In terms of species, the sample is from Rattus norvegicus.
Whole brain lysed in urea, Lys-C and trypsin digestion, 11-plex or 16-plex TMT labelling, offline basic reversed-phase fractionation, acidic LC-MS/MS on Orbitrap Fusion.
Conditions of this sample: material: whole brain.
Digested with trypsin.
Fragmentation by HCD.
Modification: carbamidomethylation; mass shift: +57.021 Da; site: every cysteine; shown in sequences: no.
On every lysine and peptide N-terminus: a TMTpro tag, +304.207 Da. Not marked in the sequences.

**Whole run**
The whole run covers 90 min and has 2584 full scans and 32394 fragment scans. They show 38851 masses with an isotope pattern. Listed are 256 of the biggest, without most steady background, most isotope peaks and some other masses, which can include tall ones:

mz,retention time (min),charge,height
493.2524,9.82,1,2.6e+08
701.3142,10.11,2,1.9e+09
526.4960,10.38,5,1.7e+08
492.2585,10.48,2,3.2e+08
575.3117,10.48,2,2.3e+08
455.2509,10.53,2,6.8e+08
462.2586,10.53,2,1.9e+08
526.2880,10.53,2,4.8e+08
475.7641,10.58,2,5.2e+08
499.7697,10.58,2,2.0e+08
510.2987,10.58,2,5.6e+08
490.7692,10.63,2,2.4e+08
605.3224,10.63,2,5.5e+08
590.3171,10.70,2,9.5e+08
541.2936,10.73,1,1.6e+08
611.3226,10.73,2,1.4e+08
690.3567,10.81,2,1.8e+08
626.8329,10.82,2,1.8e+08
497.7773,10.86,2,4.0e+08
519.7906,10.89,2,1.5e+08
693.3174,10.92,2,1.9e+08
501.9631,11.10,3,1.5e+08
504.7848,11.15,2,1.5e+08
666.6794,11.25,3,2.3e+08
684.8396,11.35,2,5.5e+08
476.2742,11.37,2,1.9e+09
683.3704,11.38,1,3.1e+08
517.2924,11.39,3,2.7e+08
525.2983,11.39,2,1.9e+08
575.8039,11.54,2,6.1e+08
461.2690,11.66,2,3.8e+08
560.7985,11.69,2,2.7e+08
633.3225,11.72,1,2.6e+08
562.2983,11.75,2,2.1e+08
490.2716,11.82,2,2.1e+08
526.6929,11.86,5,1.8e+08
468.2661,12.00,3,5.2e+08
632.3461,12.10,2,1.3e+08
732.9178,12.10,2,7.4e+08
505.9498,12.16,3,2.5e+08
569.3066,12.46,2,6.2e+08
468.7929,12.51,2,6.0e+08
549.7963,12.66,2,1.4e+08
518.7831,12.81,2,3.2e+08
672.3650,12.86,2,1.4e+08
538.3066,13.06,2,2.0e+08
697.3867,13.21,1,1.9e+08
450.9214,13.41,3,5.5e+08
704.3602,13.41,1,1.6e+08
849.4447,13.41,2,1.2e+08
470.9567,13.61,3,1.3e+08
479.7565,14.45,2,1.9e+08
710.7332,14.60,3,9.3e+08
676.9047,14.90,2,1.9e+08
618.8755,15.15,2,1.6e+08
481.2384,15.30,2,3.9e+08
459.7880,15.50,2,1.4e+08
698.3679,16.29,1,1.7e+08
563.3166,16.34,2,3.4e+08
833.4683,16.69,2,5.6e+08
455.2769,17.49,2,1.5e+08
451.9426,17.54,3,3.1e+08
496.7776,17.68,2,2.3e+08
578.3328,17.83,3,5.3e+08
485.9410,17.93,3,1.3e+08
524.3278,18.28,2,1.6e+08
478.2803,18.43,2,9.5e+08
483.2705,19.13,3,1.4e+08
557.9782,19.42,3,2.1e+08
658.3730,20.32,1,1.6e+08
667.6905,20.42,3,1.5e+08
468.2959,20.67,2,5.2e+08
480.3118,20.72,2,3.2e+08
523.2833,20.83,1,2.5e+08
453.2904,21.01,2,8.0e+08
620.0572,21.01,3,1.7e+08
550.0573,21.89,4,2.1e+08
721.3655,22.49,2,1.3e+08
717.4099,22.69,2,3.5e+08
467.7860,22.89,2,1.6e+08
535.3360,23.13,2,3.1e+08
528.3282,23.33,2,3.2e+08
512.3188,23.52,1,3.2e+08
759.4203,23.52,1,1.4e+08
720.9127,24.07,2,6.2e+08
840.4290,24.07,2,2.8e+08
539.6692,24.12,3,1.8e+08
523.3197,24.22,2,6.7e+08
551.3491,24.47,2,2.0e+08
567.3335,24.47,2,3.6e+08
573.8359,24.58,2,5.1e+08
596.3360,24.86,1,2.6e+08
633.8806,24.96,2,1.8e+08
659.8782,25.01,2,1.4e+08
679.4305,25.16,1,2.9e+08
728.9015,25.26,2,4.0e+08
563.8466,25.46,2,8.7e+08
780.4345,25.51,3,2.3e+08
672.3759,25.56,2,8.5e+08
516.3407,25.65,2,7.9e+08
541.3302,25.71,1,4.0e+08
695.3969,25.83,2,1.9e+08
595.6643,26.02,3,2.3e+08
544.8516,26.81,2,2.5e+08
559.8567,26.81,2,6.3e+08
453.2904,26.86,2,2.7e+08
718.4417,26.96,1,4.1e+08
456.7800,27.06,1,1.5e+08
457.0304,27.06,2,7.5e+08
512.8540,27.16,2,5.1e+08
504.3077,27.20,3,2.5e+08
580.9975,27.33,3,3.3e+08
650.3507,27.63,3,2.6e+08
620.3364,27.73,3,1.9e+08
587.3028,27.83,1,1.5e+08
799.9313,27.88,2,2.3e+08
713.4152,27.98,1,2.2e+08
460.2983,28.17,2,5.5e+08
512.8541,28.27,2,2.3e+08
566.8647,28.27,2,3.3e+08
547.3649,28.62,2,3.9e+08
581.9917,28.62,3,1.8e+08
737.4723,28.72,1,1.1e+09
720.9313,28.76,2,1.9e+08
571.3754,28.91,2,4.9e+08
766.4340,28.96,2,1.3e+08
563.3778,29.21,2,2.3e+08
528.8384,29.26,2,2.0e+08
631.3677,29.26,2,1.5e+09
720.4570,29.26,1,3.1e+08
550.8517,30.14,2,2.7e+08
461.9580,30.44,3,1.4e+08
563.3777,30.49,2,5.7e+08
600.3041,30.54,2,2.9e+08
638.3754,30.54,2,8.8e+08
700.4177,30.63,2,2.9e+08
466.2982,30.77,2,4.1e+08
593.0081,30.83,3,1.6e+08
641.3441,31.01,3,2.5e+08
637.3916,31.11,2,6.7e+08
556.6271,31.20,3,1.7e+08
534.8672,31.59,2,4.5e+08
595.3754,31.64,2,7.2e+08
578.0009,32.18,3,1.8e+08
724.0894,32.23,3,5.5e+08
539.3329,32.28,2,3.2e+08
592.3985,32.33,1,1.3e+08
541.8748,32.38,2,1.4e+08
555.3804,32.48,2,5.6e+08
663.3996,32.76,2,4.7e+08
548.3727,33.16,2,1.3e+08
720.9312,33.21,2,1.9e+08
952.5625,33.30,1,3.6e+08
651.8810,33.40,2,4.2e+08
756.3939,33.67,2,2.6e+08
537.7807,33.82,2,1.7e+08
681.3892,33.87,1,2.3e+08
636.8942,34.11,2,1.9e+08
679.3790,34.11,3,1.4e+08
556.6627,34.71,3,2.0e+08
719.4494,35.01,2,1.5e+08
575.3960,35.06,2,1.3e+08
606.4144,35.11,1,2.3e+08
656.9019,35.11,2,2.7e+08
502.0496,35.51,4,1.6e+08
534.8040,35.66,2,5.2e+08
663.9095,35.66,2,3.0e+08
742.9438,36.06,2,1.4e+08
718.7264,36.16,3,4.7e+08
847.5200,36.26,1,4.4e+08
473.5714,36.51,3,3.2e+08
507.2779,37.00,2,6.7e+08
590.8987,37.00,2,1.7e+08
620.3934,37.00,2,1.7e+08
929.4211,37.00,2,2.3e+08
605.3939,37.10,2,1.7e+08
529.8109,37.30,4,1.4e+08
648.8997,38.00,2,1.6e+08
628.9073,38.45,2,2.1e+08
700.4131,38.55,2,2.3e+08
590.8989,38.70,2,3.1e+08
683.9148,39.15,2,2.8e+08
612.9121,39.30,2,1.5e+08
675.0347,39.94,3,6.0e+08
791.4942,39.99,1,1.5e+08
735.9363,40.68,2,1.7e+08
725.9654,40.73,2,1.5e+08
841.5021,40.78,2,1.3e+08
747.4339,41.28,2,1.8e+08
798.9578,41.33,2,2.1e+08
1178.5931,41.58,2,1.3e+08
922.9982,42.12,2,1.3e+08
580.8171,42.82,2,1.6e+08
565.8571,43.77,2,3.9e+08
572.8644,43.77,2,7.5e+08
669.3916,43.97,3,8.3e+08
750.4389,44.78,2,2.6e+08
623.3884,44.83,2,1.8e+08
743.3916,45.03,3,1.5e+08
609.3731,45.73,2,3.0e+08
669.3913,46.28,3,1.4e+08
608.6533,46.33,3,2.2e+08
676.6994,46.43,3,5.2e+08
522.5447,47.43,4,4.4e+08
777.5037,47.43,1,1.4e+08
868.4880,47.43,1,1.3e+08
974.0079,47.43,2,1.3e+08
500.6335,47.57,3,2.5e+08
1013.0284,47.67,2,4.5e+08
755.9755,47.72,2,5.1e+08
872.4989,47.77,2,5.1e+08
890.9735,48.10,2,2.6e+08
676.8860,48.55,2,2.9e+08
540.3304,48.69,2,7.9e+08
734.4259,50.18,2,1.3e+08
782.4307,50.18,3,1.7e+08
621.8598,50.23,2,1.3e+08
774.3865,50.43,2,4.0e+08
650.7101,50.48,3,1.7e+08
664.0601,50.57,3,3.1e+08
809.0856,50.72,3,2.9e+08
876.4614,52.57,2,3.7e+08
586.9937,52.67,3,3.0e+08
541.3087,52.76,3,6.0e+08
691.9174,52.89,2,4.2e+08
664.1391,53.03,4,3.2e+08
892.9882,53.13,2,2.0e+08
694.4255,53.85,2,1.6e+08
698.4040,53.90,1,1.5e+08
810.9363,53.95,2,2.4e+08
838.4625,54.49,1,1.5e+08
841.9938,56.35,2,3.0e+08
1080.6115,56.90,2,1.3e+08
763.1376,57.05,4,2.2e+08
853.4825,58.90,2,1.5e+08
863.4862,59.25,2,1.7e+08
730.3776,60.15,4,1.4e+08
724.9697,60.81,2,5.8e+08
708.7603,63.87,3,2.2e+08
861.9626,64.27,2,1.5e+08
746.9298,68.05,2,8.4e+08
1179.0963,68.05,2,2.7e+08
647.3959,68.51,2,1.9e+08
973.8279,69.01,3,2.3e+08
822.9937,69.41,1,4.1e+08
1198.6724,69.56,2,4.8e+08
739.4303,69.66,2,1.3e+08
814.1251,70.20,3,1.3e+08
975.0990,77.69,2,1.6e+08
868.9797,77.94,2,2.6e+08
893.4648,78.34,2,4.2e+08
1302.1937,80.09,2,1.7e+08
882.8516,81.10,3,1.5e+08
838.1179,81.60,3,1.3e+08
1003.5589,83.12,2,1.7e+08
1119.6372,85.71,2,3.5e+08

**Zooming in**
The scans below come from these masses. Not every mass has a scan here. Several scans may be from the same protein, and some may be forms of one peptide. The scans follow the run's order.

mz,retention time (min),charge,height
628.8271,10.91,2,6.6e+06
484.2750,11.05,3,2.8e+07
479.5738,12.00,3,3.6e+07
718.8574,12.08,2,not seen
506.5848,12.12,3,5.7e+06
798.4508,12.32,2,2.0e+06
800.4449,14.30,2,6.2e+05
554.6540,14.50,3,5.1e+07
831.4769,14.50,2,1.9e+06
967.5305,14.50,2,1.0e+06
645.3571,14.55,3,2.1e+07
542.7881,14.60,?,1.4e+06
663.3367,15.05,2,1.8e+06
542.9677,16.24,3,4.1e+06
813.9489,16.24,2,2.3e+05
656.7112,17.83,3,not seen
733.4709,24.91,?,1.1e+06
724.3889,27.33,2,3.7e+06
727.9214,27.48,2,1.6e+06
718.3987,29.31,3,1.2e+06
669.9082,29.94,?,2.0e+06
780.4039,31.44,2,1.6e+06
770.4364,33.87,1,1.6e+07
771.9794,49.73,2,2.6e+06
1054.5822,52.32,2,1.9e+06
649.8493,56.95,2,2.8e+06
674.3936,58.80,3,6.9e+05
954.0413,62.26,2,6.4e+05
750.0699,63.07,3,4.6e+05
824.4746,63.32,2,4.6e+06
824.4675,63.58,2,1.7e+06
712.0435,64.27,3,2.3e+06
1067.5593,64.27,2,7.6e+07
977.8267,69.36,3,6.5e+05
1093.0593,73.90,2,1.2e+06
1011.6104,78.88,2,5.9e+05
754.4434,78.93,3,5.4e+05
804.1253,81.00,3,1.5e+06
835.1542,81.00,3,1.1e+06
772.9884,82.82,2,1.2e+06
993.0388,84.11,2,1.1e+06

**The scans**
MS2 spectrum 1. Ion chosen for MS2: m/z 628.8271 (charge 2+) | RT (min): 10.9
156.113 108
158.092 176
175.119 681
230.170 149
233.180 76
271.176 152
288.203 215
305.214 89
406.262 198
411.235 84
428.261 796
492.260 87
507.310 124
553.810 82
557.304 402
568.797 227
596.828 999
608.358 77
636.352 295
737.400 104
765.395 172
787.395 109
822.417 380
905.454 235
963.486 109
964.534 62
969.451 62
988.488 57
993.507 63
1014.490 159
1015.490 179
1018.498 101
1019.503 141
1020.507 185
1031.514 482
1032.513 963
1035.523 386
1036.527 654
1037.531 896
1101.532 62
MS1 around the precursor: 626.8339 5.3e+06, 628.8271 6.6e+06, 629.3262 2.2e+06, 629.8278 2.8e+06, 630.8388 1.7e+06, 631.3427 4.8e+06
Fragment matches:
y1 +R 175.119
y2 +I 288.203
y4 +GM[+15.9949] 492.260
b1 +T 406.262
b2 +T 507.310
b3 +E 636.352
b4 +E 765.395
b5 +G 822.417
b6 +M[+15.9949] 969.451
y1-NH3 158.092
y2-NH3 271.176
y4-CH4SO 428.261
y5-CH4SO 557.304
y7-CH4SO 787.395
b6-CH4SO 905.454
a3 608.358
a4 737.400
prec-CH4SO^2 596.828
cleaved tag 305.214
Rank 1: TTEEGM[+15.9949]IR (prob. 99%)
Source protein: Glutamate receptor 1 (Gria1, P19490)

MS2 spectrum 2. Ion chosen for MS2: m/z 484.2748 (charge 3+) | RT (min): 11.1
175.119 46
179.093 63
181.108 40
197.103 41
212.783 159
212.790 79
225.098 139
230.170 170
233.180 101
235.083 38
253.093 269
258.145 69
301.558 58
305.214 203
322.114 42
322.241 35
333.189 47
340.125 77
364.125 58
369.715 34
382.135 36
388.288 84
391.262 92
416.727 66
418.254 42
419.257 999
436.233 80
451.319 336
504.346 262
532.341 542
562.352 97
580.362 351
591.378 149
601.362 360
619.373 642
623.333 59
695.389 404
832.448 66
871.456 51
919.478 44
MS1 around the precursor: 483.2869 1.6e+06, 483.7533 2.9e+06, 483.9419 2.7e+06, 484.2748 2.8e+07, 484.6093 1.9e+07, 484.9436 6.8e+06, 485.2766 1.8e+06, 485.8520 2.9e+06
Fragment matches:
y1 +K 451.319
y2 +E 580.362
y3 +D 695.389
y4 +H 832.448
y4^2 416.727
y5 +S 919.478
b1 +N 419.257
b2 +L 532.341
b3 +S 619.373
b5 +HD 871.456
b5^2 436.233
y2-H2O 562.352
b3-H2O 601.362
b4-H2O^2 369.715
a1 391.262
a2 504.346
a3 591.378
int(SH-CO) 197.103
int(SH) 225.098
int(HD) 253.093
int(SHD-H2O) 322.114
int(SHD) 340.125
int(HDE-H2O) 364.125
int(HDE) 382.135
cleaved tag 305.214
Rank 1: NLSHDEK (prob. 99%)
Source protein: Transcription factor A, mitochondrial (Tfam, Q91ZW1)

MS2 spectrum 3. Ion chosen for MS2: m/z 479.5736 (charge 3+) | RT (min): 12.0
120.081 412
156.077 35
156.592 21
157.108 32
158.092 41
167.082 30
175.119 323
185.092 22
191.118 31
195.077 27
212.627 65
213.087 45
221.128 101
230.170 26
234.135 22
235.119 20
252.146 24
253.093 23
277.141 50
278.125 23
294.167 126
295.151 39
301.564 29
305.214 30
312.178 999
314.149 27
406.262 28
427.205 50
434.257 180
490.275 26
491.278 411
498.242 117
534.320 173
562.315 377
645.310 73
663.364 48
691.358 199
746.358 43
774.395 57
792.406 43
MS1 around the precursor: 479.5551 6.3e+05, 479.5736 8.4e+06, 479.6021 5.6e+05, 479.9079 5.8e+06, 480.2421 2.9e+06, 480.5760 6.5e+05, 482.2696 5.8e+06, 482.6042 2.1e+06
Fragment matches:
y1 +R 175.119
y2 +H 312.178
y2^2 156.592
y3 +D 427.205
y4 +A 498.242
y5 +F 645.310
y6 +T 746.358
b1 +E 434.257
b2 +G 491.278
b3 +A 562.315
b4 +E 691.358
b5 +T 792.406
y1-H2O 157.108
y1-NH3 158.092
y2-H2O 294.167
y2-NH3 295.151
y5-H2O^2 314.149
b5-H2O 774.395
a1 406.262
a3 534.320
a4 663.364
int(DH) 253.093
F immonium 120.081
cleaved tag 305.214
Rank 1: EGAETFADHR (prob. 99%)
Source protein: Talin 1 (Tln1, G3V852)

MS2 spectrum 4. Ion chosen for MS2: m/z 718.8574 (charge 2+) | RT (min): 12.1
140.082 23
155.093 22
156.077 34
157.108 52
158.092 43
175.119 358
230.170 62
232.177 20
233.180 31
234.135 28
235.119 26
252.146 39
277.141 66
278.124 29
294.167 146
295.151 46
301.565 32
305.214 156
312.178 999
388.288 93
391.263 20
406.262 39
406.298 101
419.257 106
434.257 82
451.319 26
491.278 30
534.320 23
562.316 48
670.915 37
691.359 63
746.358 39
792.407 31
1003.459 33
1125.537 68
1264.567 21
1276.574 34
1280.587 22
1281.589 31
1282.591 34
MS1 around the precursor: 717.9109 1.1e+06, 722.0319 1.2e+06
Same neutral mass as scan 3, in a different charge state and at about the same time. Shared peaks include scan 3's b1, b2, b3, b4, b5, y1, y2 and y6.
Fragment matches:
y1 +R 175.119
y2 +H 312.178
y6 746.358
y9 +GAE 1003.459
b1 +E 434.257
b2 +G 491.278
b3 +A 562.316
b4 +E 691.359
b5 +T 792.407
b8 +FAD 1125.537
y1-H2O 157.108
y1-NH3 158.092
y2-H2O 294.167
y2-NH3 295.151
a1 406.262
a3 534.320
cleaved tag 305.214
Rank 1: EGAETFADHR (prob. 99%)
Source protein: Talin 1 (Tln1, G3V852)

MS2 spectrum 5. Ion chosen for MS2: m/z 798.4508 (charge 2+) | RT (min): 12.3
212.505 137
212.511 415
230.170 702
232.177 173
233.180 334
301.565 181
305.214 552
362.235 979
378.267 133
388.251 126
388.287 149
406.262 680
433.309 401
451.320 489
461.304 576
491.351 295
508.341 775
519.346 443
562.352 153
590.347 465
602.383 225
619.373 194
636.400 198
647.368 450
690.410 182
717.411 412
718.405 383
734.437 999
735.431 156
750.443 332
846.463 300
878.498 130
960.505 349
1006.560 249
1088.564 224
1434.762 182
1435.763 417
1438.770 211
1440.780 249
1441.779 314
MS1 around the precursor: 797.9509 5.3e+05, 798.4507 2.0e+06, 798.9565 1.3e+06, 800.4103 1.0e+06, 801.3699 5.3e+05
Fragment matches:
y1 +K 451.320
y2 +G 508.341
y3 +Q 636.400
y4 +N 750.443
y5 +Q 878.498
y7 +GA 1006.560
b1 +G 362.235
b2 +V 461.304
b3 +E 590.347
b4 +G 647.368
b5 +A 718.405
b6 +Q 846.463
b7 +N 960.505
b8 +Q 1088.564
y3-NH3 619.373
a2 433.309
a3 562.352
a5 690.410
cleaved tag 305.214
Rank 1: GVEGAQNQGK (prob. 99%)
Source protein: Ribosome-binding protein 1 (Rrbp1, F1M853)

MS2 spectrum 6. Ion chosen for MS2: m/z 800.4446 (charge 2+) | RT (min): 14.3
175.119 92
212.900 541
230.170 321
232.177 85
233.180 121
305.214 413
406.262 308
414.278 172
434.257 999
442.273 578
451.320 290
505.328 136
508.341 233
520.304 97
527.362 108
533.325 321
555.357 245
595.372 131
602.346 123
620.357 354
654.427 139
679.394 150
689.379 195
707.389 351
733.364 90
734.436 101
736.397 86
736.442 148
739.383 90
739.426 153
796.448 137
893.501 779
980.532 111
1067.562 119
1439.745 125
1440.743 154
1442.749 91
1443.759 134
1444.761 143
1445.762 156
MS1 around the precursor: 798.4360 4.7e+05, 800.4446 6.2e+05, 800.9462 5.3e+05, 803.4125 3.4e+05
Fragment matches:
y1 +K 451.320
y2 +G 508.341
y3 +S 595.372
y5 +GS 739.426
y6 +G 796.448
y7 +P 893.501
y8 +S 980.532
y9 +S 1067.562
b1 +E 434.257
b2 +V 533.325
b3 +S 620.357
b4 +S 707.389
b3-H2O 602.346
b4-H2O 689.379
a1 406.262
a2 505.328
a4 679.394
cleaved tag 305.214
Rank 1: EVSSPGGSSGK (prob. 99%)
Source protein: Protein kinase AMP-activated non-catalytic subunit gamma 2 (Prkag2, A0A140UHX4)

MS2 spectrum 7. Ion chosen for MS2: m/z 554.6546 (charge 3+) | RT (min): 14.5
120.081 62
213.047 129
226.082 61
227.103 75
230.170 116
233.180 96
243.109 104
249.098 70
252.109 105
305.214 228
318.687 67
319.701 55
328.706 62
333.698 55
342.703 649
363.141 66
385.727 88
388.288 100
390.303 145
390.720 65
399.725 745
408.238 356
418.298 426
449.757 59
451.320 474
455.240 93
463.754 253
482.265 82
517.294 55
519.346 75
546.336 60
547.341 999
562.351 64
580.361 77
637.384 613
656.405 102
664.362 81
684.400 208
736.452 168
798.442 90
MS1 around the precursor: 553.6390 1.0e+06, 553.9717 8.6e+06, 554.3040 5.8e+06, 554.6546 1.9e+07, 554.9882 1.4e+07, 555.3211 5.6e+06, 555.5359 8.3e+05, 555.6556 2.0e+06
Fragment matches:
y1 +K 451.320
y2 +E 580.361
y3 +G 637.384
y4 +V 736.452
b1 +I 418.298
b2 +E 547.341
b3 +H 684.400
b3^2 342.703
b4 +N 798.442
b4^2 399.725
b5^2 +Q 463.754
y2-H2O 562.351
b3-H2O^2 333.698
b4-H2O^2 390.720
b5-NH3^2 455.240
a1 390.303
a2 519.346
a3 656.405
int(NQ) 243.109
int(HN) 252.109
cleaved tag 305.214
Rank 1: IEHNQVGEK (prob. 99%)
Source protein: Thymopoietin, isoform CRA_d (Tmpo, A6IFV6)

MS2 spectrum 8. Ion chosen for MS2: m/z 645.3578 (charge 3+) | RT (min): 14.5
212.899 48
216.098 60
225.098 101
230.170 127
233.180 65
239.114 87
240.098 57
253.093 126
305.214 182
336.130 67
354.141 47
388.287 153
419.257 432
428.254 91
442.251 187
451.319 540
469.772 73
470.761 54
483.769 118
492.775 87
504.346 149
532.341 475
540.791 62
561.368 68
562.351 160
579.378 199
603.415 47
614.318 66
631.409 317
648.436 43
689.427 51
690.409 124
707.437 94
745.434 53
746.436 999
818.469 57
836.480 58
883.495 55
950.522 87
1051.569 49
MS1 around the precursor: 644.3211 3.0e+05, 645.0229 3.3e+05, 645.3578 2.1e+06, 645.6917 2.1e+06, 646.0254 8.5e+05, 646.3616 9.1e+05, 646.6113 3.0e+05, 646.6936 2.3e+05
Fragment matches:
y1 +K 451.319
y2 +Q 579.378
y3 +Q 707.437
y4 +E 836.480
y5 +N 950.522
y6 +T 1051.569
b1 +N 419.257
b2 +I 532.341
b3 +V 631.409
b4 +D 746.436
b5 +H 883.495
b5^2 442.251
b6^2 +T 492.775
b8^2 +NE 614.318
y2-H2O 561.368
y2-NH3 562.351
y3-H2O 689.427
y3-NH3 690.409
y4-H2O 818.469
b6-H2O^2 483.769
b7-H2O^2 540.791
a2 504.346
a3 603.415
int(TN) 216.098
int(DH-CO) 225.098
int(HT) 239.114
int(DH) 253.093
int(DHT-H2O) 336.130
int(DHT) 354.141
cleaved tag 305.214
Rank 1: NIVDHTNEQQK (prob. 99%)
Source protein: Kinesin-like protein (Kif3b, A0ABK0LAF7)

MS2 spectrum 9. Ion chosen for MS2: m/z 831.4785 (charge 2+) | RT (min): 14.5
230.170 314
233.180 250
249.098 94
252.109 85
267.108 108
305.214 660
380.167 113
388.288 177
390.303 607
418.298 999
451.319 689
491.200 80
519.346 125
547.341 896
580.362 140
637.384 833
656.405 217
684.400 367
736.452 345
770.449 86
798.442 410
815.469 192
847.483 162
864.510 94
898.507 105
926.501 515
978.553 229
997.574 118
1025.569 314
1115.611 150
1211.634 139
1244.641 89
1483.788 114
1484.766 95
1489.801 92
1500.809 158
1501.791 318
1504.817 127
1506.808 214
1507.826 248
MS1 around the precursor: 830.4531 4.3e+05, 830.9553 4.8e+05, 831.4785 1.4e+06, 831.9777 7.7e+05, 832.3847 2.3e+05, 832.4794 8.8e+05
The same neutral mass as scan 7, at another charge and at about the same time. Shared peaks include scan 7's b1, b2, b3, b4, y1, y2, y3 and y4.
Fragment matches:
y1 +K 451.319
y2 +E 580.362
y3 +G 637.384
y4 +V 736.452
y5 +Q 864.510
y6 +N 978.553
y7 +H 1115.611
b1 +I 418.298
b2 +E 547.341
b3 +H 684.400
b4 +N 798.442
b5 +Q 926.501
b6 +V 1025.569
b8 +GE 1211.634
y5-NH3 847.483
a1 390.303
a2 519.346
a3 656.405
a4 770.449
a5 898.507
a6 997.574
int(EH-H2O) 249.098
int(HN) 252.109
int(EH) 267.108
int(HNQ) 380.167
cleaved tag 305.214
Rank 1: IEHNQVGEK (prob. 99%)
Source protein: Thymopoietin, isoform CRA_d (Tmpo, A6IFV6)

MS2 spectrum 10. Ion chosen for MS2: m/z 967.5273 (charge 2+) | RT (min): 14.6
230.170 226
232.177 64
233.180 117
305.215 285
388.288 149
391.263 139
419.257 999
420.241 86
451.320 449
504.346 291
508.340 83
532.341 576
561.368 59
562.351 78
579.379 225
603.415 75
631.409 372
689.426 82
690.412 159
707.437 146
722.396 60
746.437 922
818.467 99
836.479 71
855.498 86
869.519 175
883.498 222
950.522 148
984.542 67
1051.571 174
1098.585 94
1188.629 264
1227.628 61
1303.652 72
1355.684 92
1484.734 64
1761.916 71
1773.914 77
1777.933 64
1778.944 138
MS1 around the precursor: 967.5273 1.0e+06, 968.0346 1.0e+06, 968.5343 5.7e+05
The same neutral mass as scan 8, in a different charge state and at about the same time. Recurring here: that scan's b4, b5, y1, y2, y3, y4, y5 and y6.
Fragment matches:
y1 +K 451.320
y2 +Q 579.379
y3 +Q 707.437
y4 +E 836.479
y5 +N 950.522
y6 +T 1051.571
y7 +H 1188.629
y8 +D 1303.652
b1 +N 419.257
b2 +I 532.341
b3 +V 631.409
b4 +D 746.437
b5 +H 883.498
b6 +T 984.542
b7 +N 1098.585
b8 +E 1227.628
b9 +Q 1355.684
y2-H2O 561.368
y2-NH3 562.351
y3-H2O 689.426
y3-NH3 690.412
y4-H2O 818.467
a1 391.263
a2 504.346
a3 603.415
a5 855.498
cleaved tag 305.215
Rank 1: NIVDHTNEQQK (prob. 90%)
Source protein: Kinesin-like protein (Kif3b, A0ABK0LAF7)

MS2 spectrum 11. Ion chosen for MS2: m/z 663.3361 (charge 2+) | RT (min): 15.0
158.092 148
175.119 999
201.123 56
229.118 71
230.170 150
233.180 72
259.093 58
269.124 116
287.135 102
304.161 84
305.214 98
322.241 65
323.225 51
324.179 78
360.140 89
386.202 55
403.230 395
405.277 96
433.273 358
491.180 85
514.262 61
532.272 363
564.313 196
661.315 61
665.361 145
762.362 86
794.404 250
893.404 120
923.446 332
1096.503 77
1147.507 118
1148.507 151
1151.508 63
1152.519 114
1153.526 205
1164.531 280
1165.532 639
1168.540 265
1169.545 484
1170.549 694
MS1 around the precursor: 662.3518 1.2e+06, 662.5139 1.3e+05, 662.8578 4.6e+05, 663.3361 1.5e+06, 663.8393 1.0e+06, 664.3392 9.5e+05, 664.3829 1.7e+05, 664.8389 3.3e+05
Fragment matches:
y1 +R 175.119
y2 +E 304.161
y3 +V 403.230
y4 +E 532.272
y5 +E 661.315
y6 +T 762.362
y7 +M 893.404
b1 +Q 433.273
b2 +M 564.313
b3 +T 665.361
b4 +E 794.404
b5 +E 923.446
y1-NH3 158.092
y2-NH3 287.135
y3-NH3 386.202
y4-H2O 514.262
a1 405.277
int(EV-CO) 201.123
int(EV) 229.118
int(EE) 259.093
int(TEE) 360.140
int(MTEE) 491.180
cleaved tag 305.214
Rank 1: QMTEEVER (prob. 99%)
Source protein: Mitofusin-2 (Mfn2, Q8R500)

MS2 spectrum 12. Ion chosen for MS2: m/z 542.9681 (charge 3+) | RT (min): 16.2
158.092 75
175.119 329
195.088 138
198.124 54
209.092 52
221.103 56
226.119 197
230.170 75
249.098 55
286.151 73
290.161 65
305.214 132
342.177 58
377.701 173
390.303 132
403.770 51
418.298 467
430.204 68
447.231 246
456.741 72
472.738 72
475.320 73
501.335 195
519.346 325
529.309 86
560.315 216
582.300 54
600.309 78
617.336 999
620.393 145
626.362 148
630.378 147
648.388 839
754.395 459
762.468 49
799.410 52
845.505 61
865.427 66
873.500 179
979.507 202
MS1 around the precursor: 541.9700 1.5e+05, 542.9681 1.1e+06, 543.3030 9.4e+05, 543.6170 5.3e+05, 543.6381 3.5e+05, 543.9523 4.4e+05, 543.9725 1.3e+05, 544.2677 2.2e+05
Fragment matches:
y1 +R 175.119
y4 +GSQ 447.231
y5 +L 560.315
y6 +G 617.336
y7 +H 754.395
y7^2 377.701
y9 +PQ 979.507
b1 +L 418.298
b2 +T 519.346
b3 +E 648.388
b5 +PQ 873.500
y1-NH3 158.092
y2-NH3 286.151
y4-NH3 430.204
y6-NH3 600.309
y8-NH3 865.427
b2-H2O 501.335
b3-H2O 630.378
a1 390.303
a3 620.393
a5 845.505
int(HG) 195.088
int(PQ-CO) 198.124
int(PQ) 226.119
cleaved tag 305.214
Rank 1: LTEPQHGLGSQR (prob. 99%)
Source protein: Stromal interaction molecule 1 (Stim1, P84903)

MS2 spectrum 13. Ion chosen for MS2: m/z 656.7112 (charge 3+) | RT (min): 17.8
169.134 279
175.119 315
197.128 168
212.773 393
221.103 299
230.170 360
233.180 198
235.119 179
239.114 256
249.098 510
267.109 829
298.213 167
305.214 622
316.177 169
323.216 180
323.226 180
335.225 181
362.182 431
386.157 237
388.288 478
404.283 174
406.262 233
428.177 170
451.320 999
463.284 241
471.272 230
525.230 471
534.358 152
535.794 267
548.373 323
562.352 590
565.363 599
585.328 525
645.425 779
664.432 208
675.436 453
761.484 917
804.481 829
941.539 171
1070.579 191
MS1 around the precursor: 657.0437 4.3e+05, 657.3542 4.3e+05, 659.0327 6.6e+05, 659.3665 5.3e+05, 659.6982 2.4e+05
Fragment matches:
y1 +K 451.320
y2 +N 565.363
y3 +V 664.432
y4 +P 761.484
b1 +T 406.262
b2 +G 463.284
b3 +V 562.352
b4 +I 675.436
b5 +E 804.481
b6 +H 941.539
b6^2 471.272
b7 +E 1070.579
b7^2 535.794
a3 534.358
int(PV-CO) 169.134
int(PV) 197.128
int(HP) 235.119
int(EH-CO) 239.114
int(EH-H2O) 249.098
int(EH) 267.109
cleaved tag 305.214
Rank 1: TGVIEHEHPVNK (prob. 99%)
Source protein: Disabled homolog 2 (Dab2, O88797)

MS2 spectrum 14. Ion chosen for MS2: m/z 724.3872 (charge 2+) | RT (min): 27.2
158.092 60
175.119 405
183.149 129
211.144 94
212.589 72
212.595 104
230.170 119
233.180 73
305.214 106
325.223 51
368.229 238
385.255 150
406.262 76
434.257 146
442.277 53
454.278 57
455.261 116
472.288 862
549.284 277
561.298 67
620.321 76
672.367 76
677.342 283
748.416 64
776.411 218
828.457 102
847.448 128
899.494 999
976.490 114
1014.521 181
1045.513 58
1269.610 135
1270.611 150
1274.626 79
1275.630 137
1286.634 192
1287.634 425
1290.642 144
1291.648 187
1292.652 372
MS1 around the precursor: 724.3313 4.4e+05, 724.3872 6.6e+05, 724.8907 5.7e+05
Fragment matches:
y1 +R 175.119
y3 +PL 385.255
y4 +S 472.288
y6 +AE 672.367
y8 +GV 828.457
y9 +A 899.494
y10 +D 1014.521
b1 +E 434.257
b2 +D 549.284
b3 +A 620.321
b4 +G 677.342
b5 +V 776.411
b6 +A 847.448
b7 +E 976.490
y1-NH3 158.092
y3-NH3 368.229
y4-H2O 454.278
y4-NH3 455.261
b8-H2O 1045.513
a1 406.262
a5 748.416
int(PL-CO) 183.149
int(PL) 211.144
cleaved tag 305.214
Rank 1: EDAGVAESPLR (prob. 99%)
Source protein: Nuclear pore complex protein Nup88 (Nup88, O08658)

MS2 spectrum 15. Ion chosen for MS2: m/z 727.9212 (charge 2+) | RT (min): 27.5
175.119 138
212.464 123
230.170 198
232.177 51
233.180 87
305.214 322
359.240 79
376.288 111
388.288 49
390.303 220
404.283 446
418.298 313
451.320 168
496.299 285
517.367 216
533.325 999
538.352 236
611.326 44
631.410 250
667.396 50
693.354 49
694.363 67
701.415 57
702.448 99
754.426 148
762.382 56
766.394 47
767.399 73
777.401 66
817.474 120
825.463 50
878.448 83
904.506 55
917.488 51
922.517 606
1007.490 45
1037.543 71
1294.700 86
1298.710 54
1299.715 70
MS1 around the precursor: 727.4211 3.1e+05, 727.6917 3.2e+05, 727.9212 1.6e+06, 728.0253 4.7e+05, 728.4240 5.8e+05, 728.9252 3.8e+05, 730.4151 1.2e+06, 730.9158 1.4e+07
Fragment matches:
y1 +K 451.320
y2 +S 538.352
y3 +E 667.396
y4 +S 754.426
y5 +A 825.463
y6 +P 922.517
y7 +D 1037.543
b1 +I 418.298
b2 +D 533.325
b4 +PA 701.415
b6 +SE 917.488
y6-H2O 904.506
a1 390.303
cleaved tag 305.214
Rank 1: IDPASESK (prob. 99%)
Source protein: protein-ribulosamine 3-kinase (Fn3krp, F7F739)

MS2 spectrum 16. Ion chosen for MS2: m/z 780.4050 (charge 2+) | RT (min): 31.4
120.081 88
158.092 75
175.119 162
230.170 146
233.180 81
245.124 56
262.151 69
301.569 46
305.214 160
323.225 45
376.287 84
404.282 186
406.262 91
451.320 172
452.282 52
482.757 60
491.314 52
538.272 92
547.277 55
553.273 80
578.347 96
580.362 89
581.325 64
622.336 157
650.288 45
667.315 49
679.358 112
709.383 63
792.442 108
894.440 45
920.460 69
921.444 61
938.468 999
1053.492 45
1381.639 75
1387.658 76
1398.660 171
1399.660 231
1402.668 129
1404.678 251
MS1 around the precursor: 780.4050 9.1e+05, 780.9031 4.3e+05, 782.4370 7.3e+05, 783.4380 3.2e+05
Fragment matches:
y1 +R 175.119
y2 +S 262.151
y5 +GFS 553.273
y6 +N 667.315
y9 +GLT 938.468
y10 +D 1053.492
b1 +T 406.262
b3 +TD 622.336
b4 +G 679.358
b5 +L 792.442
y1-NH3 158.092
y2-NH3 245.124
y6-NH3 650.288
y9-H2O 920.460
y9-NH3 921.444
F immonium 120.081
cleaved tag 305.214
Rank 1: TTDGLTNGFSSR (prob. 99%)
Source protein: Pleckstrin homology domain containing A6 (Plekha6, A0A8I6AI30)

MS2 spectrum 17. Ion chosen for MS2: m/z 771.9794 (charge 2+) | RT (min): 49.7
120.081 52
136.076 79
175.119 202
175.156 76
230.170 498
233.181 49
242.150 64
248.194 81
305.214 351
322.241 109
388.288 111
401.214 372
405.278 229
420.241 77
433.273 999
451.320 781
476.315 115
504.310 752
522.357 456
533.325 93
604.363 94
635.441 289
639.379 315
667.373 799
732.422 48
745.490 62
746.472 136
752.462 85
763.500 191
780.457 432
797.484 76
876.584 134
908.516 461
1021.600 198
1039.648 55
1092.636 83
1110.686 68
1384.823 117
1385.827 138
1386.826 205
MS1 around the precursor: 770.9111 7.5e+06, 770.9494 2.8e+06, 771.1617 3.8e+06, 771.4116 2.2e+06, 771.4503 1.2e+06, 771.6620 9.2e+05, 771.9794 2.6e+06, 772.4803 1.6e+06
Fragment matches:
y1 +K 451.320
y2 +A 522.357
y3 +L 635.441
y4 +Q 763.500
y5 +I 876.584
y6 +Y 1039.648
y7 +A 1110.686
b1 +Q 433.273
b2 +A 504.310
b3 +Y 667.373
b4 +I 780.457
b5 +Q 908.516
b6 +L 1021.600
b7 +A 1092.636
y4-H2O 745.490
y4-NH3 746.472
a1 405.278
a2 476.315
a3 639.379
a4 752.462
int(IQ) 242.150
Y immonium 136.076
cleaved tag 305.214
Rank 1: QAYIQLAK (prob. 99%)
Source protein: Transcription factor A, mitochondrial (Tfam, Q91ZW1)

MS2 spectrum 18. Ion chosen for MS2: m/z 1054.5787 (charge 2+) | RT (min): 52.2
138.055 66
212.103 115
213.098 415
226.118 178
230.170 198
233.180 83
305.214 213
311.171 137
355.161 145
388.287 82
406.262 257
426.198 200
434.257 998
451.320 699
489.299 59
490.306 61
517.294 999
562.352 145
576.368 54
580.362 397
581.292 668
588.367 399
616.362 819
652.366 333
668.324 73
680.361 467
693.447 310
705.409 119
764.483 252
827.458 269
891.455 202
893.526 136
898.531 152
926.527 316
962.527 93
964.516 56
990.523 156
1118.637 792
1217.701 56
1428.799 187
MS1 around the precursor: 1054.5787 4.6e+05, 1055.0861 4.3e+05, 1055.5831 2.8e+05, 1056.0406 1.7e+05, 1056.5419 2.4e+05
Fragment matches:
y1 +K 451.320
y2 +E 580.362
y3 +L 693.447
y4 +A 764.483
y5 +E 893.526
y7 +PQ 1118.637
y8 +V 1217.701
y10 +PN 1428.799
b1 +E 434.257
b2 +M[+15.9949] 581.292
b3 +V 680.361
b5 +PN 891.455
b6 +V 990.523
y2-H2O 562.352
b2-CH4SO 517.294
b3-CH4SO 616.362
b5-CH4SO 827.458
b6-CH4SO 926.527
a1 406.262
a3 652.366
a6 962.527
int(PN) 212.103
int(PQ) 226.118
int(VPN) 311.171
int(PQE) 355.161
int(PQEA) 426.198
int(PQEALE) 668.324
cleaved tag 305.214
Rank 1: EM[+15.9949]VPNVPQEALEK (prob. 99%)
Source protein: von Willebrand factor A domain-containing protein 8 (Vwa8, A0A0G2K3W1)

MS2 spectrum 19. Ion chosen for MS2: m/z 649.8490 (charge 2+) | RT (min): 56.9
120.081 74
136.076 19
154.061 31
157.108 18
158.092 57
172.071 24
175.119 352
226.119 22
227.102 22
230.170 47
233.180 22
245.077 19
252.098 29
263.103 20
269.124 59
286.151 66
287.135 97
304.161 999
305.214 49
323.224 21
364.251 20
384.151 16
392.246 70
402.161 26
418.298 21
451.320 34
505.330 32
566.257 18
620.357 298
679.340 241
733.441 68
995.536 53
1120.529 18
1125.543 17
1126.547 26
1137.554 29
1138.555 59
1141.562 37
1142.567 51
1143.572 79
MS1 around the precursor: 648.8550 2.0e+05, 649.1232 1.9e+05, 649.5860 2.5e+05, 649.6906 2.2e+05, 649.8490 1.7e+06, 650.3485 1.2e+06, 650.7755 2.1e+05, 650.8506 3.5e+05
Fragment matches:
y1 +R 175.119
y2 +E 304.161
y4 +FD 566.257
y5 +I 679.340
b1 +S 392.246
b2 +L 505.330
b3 +D 620.357
b4 +I 733.441
b6 +FD 995.536
y1-H2O 157.108
y1-NH3 158.092
y2-H2O 286.151
y2-NH3 287.135
y3-NH3 402.161
a1 364.251
int(DE) 245.077
int(FD) 263.103
F immonium 120.081
cleaved tag 305.214
Rank 1: SLDIFDER (prob. 99%)
Source protein: Cyclin Y-like 1 (Ccnyl1, F1M4U0)

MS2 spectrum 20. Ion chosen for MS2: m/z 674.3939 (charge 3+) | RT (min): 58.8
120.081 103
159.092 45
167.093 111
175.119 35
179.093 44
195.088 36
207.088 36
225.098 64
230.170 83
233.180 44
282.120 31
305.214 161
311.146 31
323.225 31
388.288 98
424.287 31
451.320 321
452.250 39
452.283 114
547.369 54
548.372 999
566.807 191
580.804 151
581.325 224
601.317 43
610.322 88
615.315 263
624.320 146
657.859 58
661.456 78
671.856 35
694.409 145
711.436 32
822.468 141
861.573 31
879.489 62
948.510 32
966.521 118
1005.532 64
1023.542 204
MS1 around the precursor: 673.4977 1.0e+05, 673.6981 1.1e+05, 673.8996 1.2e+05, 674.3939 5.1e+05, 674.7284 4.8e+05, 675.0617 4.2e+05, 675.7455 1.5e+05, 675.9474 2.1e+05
Fragment matches:
y1 +K 451.320
y2 +P 548.372
y3 +L 661.456
y5 +SL 861.573
b1 +F 452.283
b2 +E 581.325
b3 +L 694.409
b4 +Q 822.468
b5 +G 879.489
b6 +S 966.521
b7 +G 1023.542
b8^2 +H 580.804
b9^2 +S 624.320
b6-H2O 948.510
b7-H2O 1005.532
b9-H2O^2 615.315
b10-H2O^2 671.856
a1 424.287
int(GH-CO) 167.093
int(GH) 195.088
int(HS-H2O) 207.088
int(HS) 225.098
int(SGH) 282.120
F immonium 120.081
cleaved tag 305.214
Rank 1: FELQGSGHSLLPK (prob. 99%)
Source protein: von Willebrand factor A domain-containing protein 8 (Vwa8, A0A0G2K3W1)

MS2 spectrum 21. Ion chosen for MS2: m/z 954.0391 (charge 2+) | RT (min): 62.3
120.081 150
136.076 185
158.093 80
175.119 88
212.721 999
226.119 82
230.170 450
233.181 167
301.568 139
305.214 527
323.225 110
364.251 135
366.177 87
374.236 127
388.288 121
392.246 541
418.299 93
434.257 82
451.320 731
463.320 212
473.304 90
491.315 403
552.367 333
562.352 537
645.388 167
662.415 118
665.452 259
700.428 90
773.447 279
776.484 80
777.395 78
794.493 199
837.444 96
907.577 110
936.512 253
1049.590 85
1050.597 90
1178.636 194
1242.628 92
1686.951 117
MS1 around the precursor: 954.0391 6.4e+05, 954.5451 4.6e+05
Fragment matches:
y1 +K 451.320
y2 +T 552.367
y3 +L 665.452
y4 +E 794.493
y5 +L 907.577
b1 +S 392.246
b2 +V 491.315
b3 +A 562.352
b5 +M[+15.9949]Q 837.444
b8 +YLE 1242.628
y4-H2O 776.484
b2-H2O 473.304
b4-CH4SO 645.388
b5-CH4SO 773.447
b6-CH4SO 936.512
b7-CH4SO 1049.590
b8-CH4SO 1178.636
a1 364.251
a2 463.320
Y immonium 136.076
cleaved tag 305.214
b7-CH4SO M+1 1050.597
Rank 1: SVAM[+15.9949]QYLELTK (prob. 99%)
Source protein: von Willebrand factor A domain-containing protein 8 (Vwa8, A0A0G2K3W1)

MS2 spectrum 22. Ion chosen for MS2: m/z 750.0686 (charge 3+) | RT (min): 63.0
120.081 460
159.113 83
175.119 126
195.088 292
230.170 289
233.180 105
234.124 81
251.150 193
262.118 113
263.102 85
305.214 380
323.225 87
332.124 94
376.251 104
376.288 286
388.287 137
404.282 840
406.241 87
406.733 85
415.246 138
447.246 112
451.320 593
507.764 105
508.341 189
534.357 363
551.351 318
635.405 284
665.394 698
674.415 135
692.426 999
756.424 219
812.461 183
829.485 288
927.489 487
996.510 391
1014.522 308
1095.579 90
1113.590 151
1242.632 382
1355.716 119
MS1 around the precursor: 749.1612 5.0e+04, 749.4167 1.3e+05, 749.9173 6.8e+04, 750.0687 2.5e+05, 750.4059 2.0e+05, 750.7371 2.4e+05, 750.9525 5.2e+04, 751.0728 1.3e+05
Fragment matches:
y1 +K 451.320
y4 +GTM[+15.9949] 756.424
y5^2 +H 447.246
b1 +V 404.282
b2 +F 551.351
b3 +N 665.394
b4 +F 812.461
b5 +D 927.489
b6 +S 1014.522
b7 +V 1113.590
b8 +E 1242.632
b9 +L 1355.716
y2-CH4SO 534.357
y3-CH4SO 635.405
y4-CH4SO 692.426
y5-CH4SO 829.485
y5-CH4SO^2 415.246
b6-H2O 996.510
b7-H2O 1095.579
a1 376.288
int(HG) 195.088
int(FN-CO) 234.124
int(LH) 251.150
int(FN) 262.118
int(FD) 263.102
F immonium 120.081
cleaved tag 305.214
Rank 1: VFNFDSVELHGTM[+15.9949]K (prob. 99%)
Source protein: WD repeat domain 20 (Wdr20, A0A8I6A891)

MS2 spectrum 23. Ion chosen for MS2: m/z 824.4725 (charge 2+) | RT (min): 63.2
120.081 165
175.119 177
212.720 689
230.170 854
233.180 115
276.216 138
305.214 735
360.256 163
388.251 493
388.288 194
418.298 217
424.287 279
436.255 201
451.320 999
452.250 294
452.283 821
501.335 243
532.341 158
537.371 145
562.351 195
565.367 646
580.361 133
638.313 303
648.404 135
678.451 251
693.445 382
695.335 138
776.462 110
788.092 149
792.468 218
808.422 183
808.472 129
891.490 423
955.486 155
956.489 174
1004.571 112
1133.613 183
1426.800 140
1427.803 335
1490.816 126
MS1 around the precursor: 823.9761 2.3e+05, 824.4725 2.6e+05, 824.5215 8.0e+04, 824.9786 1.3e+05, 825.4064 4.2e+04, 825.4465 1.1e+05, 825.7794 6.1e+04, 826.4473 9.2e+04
Fragment matches:
y1 +K 451.320
y2 +E 580.361
y3 +L 693.445
y4 +D 808.472
b1 +M[+15.9949] 452.250
b5 955.486
y2-H2O 562.351
b2-CH4SO 501.335
b3-CH4SO 648.404
b4-CH4SO 776.462
b5-CH4SO 891.490
b6-CH4SO 1004.571
b7-CH4SO 1133.613
prec-CH4SO^2 792.468
F immonium 120.081
cleaved tag 305.214
b5 M+1 956.489
Rank 1: M[+15.9949]LFQDLEK (prob. 90%)
Source protein: Glutamate receptor 1 (Gria1, P19490)

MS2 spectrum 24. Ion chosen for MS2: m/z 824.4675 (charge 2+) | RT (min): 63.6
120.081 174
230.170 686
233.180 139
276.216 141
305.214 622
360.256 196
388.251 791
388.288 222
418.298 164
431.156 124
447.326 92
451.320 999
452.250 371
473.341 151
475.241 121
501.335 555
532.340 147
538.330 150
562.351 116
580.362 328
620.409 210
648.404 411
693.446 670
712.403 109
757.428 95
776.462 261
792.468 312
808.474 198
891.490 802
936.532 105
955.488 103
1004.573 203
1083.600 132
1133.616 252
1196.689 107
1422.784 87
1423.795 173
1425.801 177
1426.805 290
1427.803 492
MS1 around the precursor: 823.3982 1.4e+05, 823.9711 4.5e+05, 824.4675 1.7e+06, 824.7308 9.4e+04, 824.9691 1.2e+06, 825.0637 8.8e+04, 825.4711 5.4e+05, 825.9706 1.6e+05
Same precursor as scan 23 and at about the same time. Recurring here: that scan's b1, b5, y1, y2, y3 and y4.
Fragment matches:
y1 +K 451.320
y2 +E 580.362
y3 +L 693.446
y4 +D 808.474
y5 +Q 936.532
y6 +F 1083.600
y7 +L 1196.689
b1 +M[+15.9949] 452.250
b3 +LF 712.403
b5 +QD 955.488
y2-H2O 562.351
b2-CH4SO 501.335
b3-CH4SO 648.404
b4-CH4SO 776.462
b5-CH4SO 891.490
b6-CH4SO 1004.573
b7-CH4SO 1133.616
prec-CH4SO^2 792.468
F immonium 120.081
cleaved tag 305.214
Rank 1: M[+15.9949]LFQDLEK (prob. 99%)
Source protein: Glutamate receptor 1 (Gria1, P19490)

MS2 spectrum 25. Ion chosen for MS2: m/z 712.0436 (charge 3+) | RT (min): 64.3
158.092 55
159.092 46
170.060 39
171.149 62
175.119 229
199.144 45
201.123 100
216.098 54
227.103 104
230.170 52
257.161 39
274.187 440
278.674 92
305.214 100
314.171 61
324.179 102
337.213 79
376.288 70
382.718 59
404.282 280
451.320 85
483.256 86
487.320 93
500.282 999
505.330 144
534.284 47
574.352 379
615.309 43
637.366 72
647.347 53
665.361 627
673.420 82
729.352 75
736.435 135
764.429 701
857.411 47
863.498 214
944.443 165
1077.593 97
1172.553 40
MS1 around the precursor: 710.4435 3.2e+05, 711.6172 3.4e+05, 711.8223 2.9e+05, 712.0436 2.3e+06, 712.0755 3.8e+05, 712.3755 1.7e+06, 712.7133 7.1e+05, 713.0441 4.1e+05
Fragment matches:
y1 +R 175.119
y2 +V 274.187
y4 +PE 500.282
y5 +D 615.309
y6 +N 729.352
y7 +Q 857.411
y8 +S 944.443
y10 +DI 1172.553
b1 +V 404.282
b2 +T 505.330
b3 +C 665.361
b4 +V 764.429
b5 +V 863.498
b7 +VD 1077.593
y1-NH3 158.092
y2-NH3 257.161
y4-NH3 483.256
b2-H2O 487.320
b3-H2O 647.347
a1 376.288
a3 637.366
a4 736.435
int(VV-CO) 171.149
int(VV) 199.144
int(IS) 201.123
int(SQ) 216.098
int(PE) 227.103
int(VVD) 314.171
cleaved tag 305.214
Rank 1: VTCVVVDISQNDPEVR (prob. 99%)
Source protein: Ig gamma-2A chain C region (Igg-2a, P20760)

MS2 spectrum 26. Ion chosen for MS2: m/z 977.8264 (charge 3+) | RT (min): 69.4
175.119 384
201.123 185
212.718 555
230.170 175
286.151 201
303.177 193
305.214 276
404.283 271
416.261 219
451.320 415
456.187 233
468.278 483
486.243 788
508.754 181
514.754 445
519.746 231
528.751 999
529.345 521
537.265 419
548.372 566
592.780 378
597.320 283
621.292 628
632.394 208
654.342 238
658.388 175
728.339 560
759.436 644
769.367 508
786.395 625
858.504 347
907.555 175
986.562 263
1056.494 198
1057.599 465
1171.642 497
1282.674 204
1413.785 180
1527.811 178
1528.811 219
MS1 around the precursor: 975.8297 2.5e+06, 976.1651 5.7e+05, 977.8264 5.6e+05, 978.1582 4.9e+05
Fragment matches:
y1 +R 175.119
y2 +Q 303.177
y3 +L 416.261
y4 +L 529.345
y5 +E 658.388
y6 +T 759.436
y7 +V 858.504
y8 +Q 986.562
y9 +A 1057.599
y10 +N 1171.642
y13 +DLQ 1527.811
b1 +Y 468.278
b2 +E 597.320
b3 +G 654.342
b4 +D 769.367
y2-NH3 286.151
y11-NH3 1282.674
b7-CH4SO 1056.494
cleaved tag 305.214
y13 M+1 1528.811
Rank 1: YEGDM[+15.9949]FGQGVDLQNAQVTELLQR (prob. 90%)
Source protein: Signal transducer and activator of transcription (Stat2, Q5XI26)

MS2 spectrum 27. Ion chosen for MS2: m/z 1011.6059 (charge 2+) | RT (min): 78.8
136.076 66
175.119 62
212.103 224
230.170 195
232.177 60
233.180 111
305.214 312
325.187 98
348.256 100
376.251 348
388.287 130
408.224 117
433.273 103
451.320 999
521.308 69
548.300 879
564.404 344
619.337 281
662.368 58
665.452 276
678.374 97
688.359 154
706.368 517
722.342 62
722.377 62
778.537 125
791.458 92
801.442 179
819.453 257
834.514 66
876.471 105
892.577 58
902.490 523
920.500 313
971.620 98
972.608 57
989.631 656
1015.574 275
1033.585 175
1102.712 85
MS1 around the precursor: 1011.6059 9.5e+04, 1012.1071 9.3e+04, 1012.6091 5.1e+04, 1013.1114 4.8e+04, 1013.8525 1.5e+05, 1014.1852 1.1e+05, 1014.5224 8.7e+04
Fragment matches:
y1 +K 451.320
y2 +L 564.404
y3 +T 665.452
y4 +L 778.537
y5 +N 892.577
y6 +P 989.631
y7 +L 1102.712
b1 +A 376.251
b2 +G 433.273
b3 +D 548.300
b4 +A 619.337
b5 +S 706.368
b6 +L 819.453
b7 +T 920.500
b8 +L 1033.585
y6-H2O 971.620
y6-NH3 972.608
b5-H2O 688.359
b6-H2O 801.442
b7-H2O 902.490
b8-H2O 1015.574
a1 348.256
a5 678.374
a6 791.458
int(PN) 212.103
int(LPN) 325.187
cleaved tag 305.214
Rank 1: AGDASLTLPNLTLK (prob. 99%)
Source protein: Tapasin-related protein (Tapbpl, A6ILT2)

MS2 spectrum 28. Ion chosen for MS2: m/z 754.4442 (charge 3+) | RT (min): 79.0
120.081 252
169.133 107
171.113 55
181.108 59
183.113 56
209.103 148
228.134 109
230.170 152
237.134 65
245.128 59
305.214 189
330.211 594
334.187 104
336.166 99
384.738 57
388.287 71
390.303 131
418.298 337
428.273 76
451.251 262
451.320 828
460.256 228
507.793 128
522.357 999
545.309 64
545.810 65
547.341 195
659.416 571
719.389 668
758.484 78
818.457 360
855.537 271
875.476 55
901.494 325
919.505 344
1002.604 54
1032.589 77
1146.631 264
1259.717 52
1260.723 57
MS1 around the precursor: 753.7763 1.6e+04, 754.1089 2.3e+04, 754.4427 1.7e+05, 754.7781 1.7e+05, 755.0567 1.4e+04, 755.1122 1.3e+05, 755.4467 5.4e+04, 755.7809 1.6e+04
Fragment matches:
y1 +K 451.320
y2 +A 522.357
y3 +H 659.416
y3^2 330.211
y4 +V 758.484
y5 +P 855.537
y5^2 428.273
y6 +F 1002.604
b1 +I 418.298
b2 +E 547.341
b4 +GD 719.389
b5 +V 818.457
b6 +T 919.505
b7 +L 1032.589
b9 +GG 1146.631
b10 +L 1259.717
b6-H2O 901.494
a1 390.303
int(LG) 171.113
int(HA-CO) 181.108
int(HA) 209.103
int(LGG) 228.134
int(VH) 237.134
int(FP) 245.128
int(PVH) 334.187
F immonium 120.081
cleaved tag 305.214
b10 M+1 1260.723
Rank 1: IEGDVTLGGLFPVHAK (prob. 99%)
Source protein: Metabotropic glutamate receptor 7 (Grm7, P35400)

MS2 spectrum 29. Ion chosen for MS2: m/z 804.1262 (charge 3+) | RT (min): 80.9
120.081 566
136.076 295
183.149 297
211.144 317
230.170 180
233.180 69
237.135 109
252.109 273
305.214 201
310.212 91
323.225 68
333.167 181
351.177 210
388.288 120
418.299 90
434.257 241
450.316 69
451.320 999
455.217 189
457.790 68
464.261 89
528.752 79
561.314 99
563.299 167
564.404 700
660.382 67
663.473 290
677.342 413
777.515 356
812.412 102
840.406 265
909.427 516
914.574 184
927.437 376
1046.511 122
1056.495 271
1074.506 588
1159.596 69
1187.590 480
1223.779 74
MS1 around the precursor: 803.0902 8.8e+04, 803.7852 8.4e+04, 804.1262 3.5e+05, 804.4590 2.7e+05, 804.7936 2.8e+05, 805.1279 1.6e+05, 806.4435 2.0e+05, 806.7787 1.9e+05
Fragment matches:
y1 +K 451.320
y2 +I 564.404
y3 +V 663.473
y4 +N 777.515
y5 +H 914.574
y5^2 457.790
y8 +PLV 1223.779
b1 +E 434.257
b2 +E 563.299
b3 +N 677.342
b4 +Y 840.406
b5 +S 927.437
b6 +F 1074.506
b7 +L 1187.590
b5-H2O 909.427
b6-H2O 1056.495
a4 812.412
a6 1046.511
a7 1159.596
int(LP-CO) 183.149
int(LP) 211.144
int(VH) 237.135
int(HN) 252.109
int(PLV) 310.212
int(VHN) 351.177
int(LVHN) 464.261
int(PLVHN) 561.314
int(PLVHNV) 660.382
F immonium 120.081
Y immonium 136.076
cleaved tag 305.214
Rank 1: EENYSFLPLVHNVIK (prob. 99%)
Source protein: Mediator of RNA polymerase II transcription subunit 9 (Med9, B2RYF5)

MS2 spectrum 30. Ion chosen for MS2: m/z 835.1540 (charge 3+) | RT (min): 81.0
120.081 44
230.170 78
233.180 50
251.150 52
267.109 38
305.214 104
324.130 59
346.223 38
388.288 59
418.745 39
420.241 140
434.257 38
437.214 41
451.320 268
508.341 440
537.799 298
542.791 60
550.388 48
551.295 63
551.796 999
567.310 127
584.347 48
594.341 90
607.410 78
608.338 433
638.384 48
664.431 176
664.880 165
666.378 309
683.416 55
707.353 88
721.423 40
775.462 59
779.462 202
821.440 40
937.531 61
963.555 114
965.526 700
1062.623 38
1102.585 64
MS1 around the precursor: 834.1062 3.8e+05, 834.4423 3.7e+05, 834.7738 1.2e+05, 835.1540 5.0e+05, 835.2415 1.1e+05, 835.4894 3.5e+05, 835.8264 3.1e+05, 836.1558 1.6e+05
Fragment matches:
y1 +K 451.320
y2 +G 508.341
y3 +V 607.410
y4 +G 664.431
y7 +GNQ 963.555
y8 +V 1062.623
b1 +D 420.241
b2 +F 567.310
b3 +V 666.378
b4 +L 779.462
b6 +GE 965.526
b7 +H 1102.585
b7^2 551.796
b8^2 +L 608.338
b9^2 +L 664.880
b10^2 +L 721.423
y5-NH3 775.462
b7-H2O^2 542.791
a3 638.384
a6 937.531
int(HL) 251.150
int(EH) 267.109
int(GEH) 324.130
int(LGEH) 437.214
F immonium 120.081
cleaved tag 305.214
Rank 1: DFVLGEHLLLVGNQGVGK (prob. 99%)
Source protein: von Willebrand factor A domain-containing protein 8 (Vwa8, A0A0G2K3W1)

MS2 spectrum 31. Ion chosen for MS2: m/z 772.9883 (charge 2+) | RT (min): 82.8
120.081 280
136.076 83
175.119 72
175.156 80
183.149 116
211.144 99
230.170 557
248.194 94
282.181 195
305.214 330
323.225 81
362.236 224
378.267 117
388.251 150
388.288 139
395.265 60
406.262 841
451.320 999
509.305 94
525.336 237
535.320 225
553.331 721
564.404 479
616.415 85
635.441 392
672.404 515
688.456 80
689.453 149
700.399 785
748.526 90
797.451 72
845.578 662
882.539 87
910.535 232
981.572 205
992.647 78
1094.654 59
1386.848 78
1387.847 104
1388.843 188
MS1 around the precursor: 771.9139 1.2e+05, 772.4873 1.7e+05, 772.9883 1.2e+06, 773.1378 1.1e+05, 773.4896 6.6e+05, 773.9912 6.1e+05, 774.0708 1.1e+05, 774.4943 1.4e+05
Fragment matches:
y1 +K 451.320
y2 +L 564.404
y3 +A 635.441
y4 +L 748.526
y5 +P 845.578
y6 +F 992.647
b1 +T 406.262
b2 +F 553.331
b3 +F 700.399
b4 +P 797.451
b5 +L 910.535
b6 +A 981.572
b7 +L 1094.654
b2-H2O 535.320
a1 378.267
a2 525.336
a3 672.404
a5 882.539
int(PL-CO) 183.149
int(PL) 211.144
int(PLA) 282.181
int(PLAL) 395.265
F immonium 120.081
cleaved tag 305.214
Rank 1: TFFPLALK (prob. 99%)
Source protein: Zinc finger C2HC domain-containing protein 1A (Zc2hc1a, A0A8I6AU51)

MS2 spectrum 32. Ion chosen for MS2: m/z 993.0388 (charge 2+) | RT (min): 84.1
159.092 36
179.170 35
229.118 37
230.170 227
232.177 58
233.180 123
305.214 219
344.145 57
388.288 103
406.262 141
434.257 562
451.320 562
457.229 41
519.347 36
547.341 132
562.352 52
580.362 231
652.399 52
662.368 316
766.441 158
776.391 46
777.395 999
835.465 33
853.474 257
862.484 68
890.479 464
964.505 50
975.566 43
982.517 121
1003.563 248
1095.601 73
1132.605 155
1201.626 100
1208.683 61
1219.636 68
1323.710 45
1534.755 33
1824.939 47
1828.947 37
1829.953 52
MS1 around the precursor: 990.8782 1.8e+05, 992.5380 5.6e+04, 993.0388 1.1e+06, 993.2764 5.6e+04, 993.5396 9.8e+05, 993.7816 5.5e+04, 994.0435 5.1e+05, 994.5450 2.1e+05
Fragment matches:
y1 +K 451.320
y2 +E 580.362
y3 +W 766.441
y4 +S 853.474
y5 +E 982.517
y6 +I 1095.601
y7 +L 1208.683
y8 +D 1323.710
b1 +E 434.257
b2 +L 547.341
b3 +D 662.368
b4 +D 777.395
b5 +L 890.479
b6 +I 1003.563
b7 +E 1132.605
b8 +S 1219.636
b10 +WE 1534.755
y2-H2O 562.352
y4-H2O 835.465
y5-H2O 964.505
b8-H2O 1201.626
a1 406.262
a2 519.347
a5 862.484
a6 975.566
int(LD) 229.118
int(LDD) 344.145
int(LDDL) 457.229
W immonium 159.092
cleaved tag 305.214
Rank 1: ELDDLIESWEK (prob. 99%)
Source protein: Golgin subfamily A member 4 (Golga4, Q5U4E6)

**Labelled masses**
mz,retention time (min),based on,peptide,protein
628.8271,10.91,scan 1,TTEEGM[+15.9949]IR,Gria1
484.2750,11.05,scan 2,NLSHDEK,Tfam
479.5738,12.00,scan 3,EGAETFADHR,Tln1
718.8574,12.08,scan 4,EGAETFADHR,Tln1
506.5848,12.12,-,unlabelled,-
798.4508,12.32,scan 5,GVEGAQNQGK,Rrbp1
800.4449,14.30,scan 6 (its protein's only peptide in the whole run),EVSSPGGSSGK,Prkag2 (rests on one peptide)
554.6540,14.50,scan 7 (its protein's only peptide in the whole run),IEHNQVGEK,Tmpo (rests on one peptide)
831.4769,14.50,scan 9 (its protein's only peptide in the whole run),IEHNQVGEK,Tmpo (rests on one peptide)
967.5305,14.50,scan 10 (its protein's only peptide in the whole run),NIVDHTNEQQK,Kif3b (rests on one peptide)
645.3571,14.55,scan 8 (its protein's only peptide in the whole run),NIVDHTNEQQK,Kif3b (rests on one peptide)
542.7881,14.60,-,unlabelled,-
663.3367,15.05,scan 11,QMTEEVER,Mfn2
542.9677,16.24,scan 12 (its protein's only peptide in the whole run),LTEPQHGLGSQR,Stim1 (rests on one peptide)
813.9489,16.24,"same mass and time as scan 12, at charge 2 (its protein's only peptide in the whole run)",LTEPQHGLGSQR,Stim1 (rests on one peptide)
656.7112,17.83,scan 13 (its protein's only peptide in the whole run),TGVIEHEHPVNK,Dab2 (rests on one peptide)
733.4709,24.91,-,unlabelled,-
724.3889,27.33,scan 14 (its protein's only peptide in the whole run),EDAGVAESPLR,Nup88 (rests on one peptide)
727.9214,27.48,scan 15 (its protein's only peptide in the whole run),IDPASESK,Fn3krp (rests on one peptide)
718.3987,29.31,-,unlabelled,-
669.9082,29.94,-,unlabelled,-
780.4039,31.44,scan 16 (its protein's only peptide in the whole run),TTDGLTNGFSSR,Plekha6 (rests on one peptide)
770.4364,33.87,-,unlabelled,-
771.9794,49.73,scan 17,QAYIQLAK,Tfam
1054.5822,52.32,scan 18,EM[+15.9949]VPNVPQEALEK,Vwa8
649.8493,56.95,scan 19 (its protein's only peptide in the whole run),SLDIFDER,Ccnyl1 (rests on one peptide)
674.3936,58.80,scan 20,FELQGSGHSLLPK,Vwa8
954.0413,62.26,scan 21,SVAM[+15.9949]QYLELTK,Vwa8
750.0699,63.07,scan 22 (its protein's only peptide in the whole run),VFNFDSVELHGTM[+15.9949]K,Wdr20 (rests on one peptide)
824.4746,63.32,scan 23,M[+15.9949]LFQDLEK,Gria1
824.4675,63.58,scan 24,M[+15.9949]LFQDLEK,Gria1
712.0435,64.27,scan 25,VTCVVVDISQNDPEVR,Igg-2a
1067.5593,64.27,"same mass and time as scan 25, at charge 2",VTCVVVDISQNDPEVR,Igg-2a
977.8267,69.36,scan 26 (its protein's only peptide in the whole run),YEGDM[+15.9949]FGQGVDLQNAQVTELLQR,Stat2 (rests on one peptide)
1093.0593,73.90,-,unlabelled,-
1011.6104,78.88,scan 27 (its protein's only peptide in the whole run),AGDASLTLPNLTLK,Tapbpl (rests on one peptide)
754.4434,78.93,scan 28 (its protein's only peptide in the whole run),IEGDVTLGGLFPVHAK,Grm7 (rests on one peptide)
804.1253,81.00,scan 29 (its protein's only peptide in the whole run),EENYSFLPLVHNVIK,Med9 (rests on one peptide)
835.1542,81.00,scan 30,DFVLGEHLLLVGNQGVGK,Vwa8
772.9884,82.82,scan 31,TFFPLALK,Zc2hc1a
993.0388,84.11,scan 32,ELDDLIESWEK,Golga4

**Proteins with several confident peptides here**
- Scans 1, 23 and 24: 2 peptides of Glutamate receptor 1 (Gria1, P19490). These scans cover residues 187-194 and 699-706 of its 907 residues.
- Scans 2 and 17: 2 peptides of Transcription factor A, mitochondrial (Tfam, Q91ZW1). These scans cover residues 190-204 of its 244 residues.
- Scans 18, 20, 21 and 30: 4 peptides of von Willebrand factor A domain-containing protein 8 (Vwa8, A0A0G2K3W1). These scans cover residues 117-127, 361-373, 621-633 and 769-786 of its 1905 residues.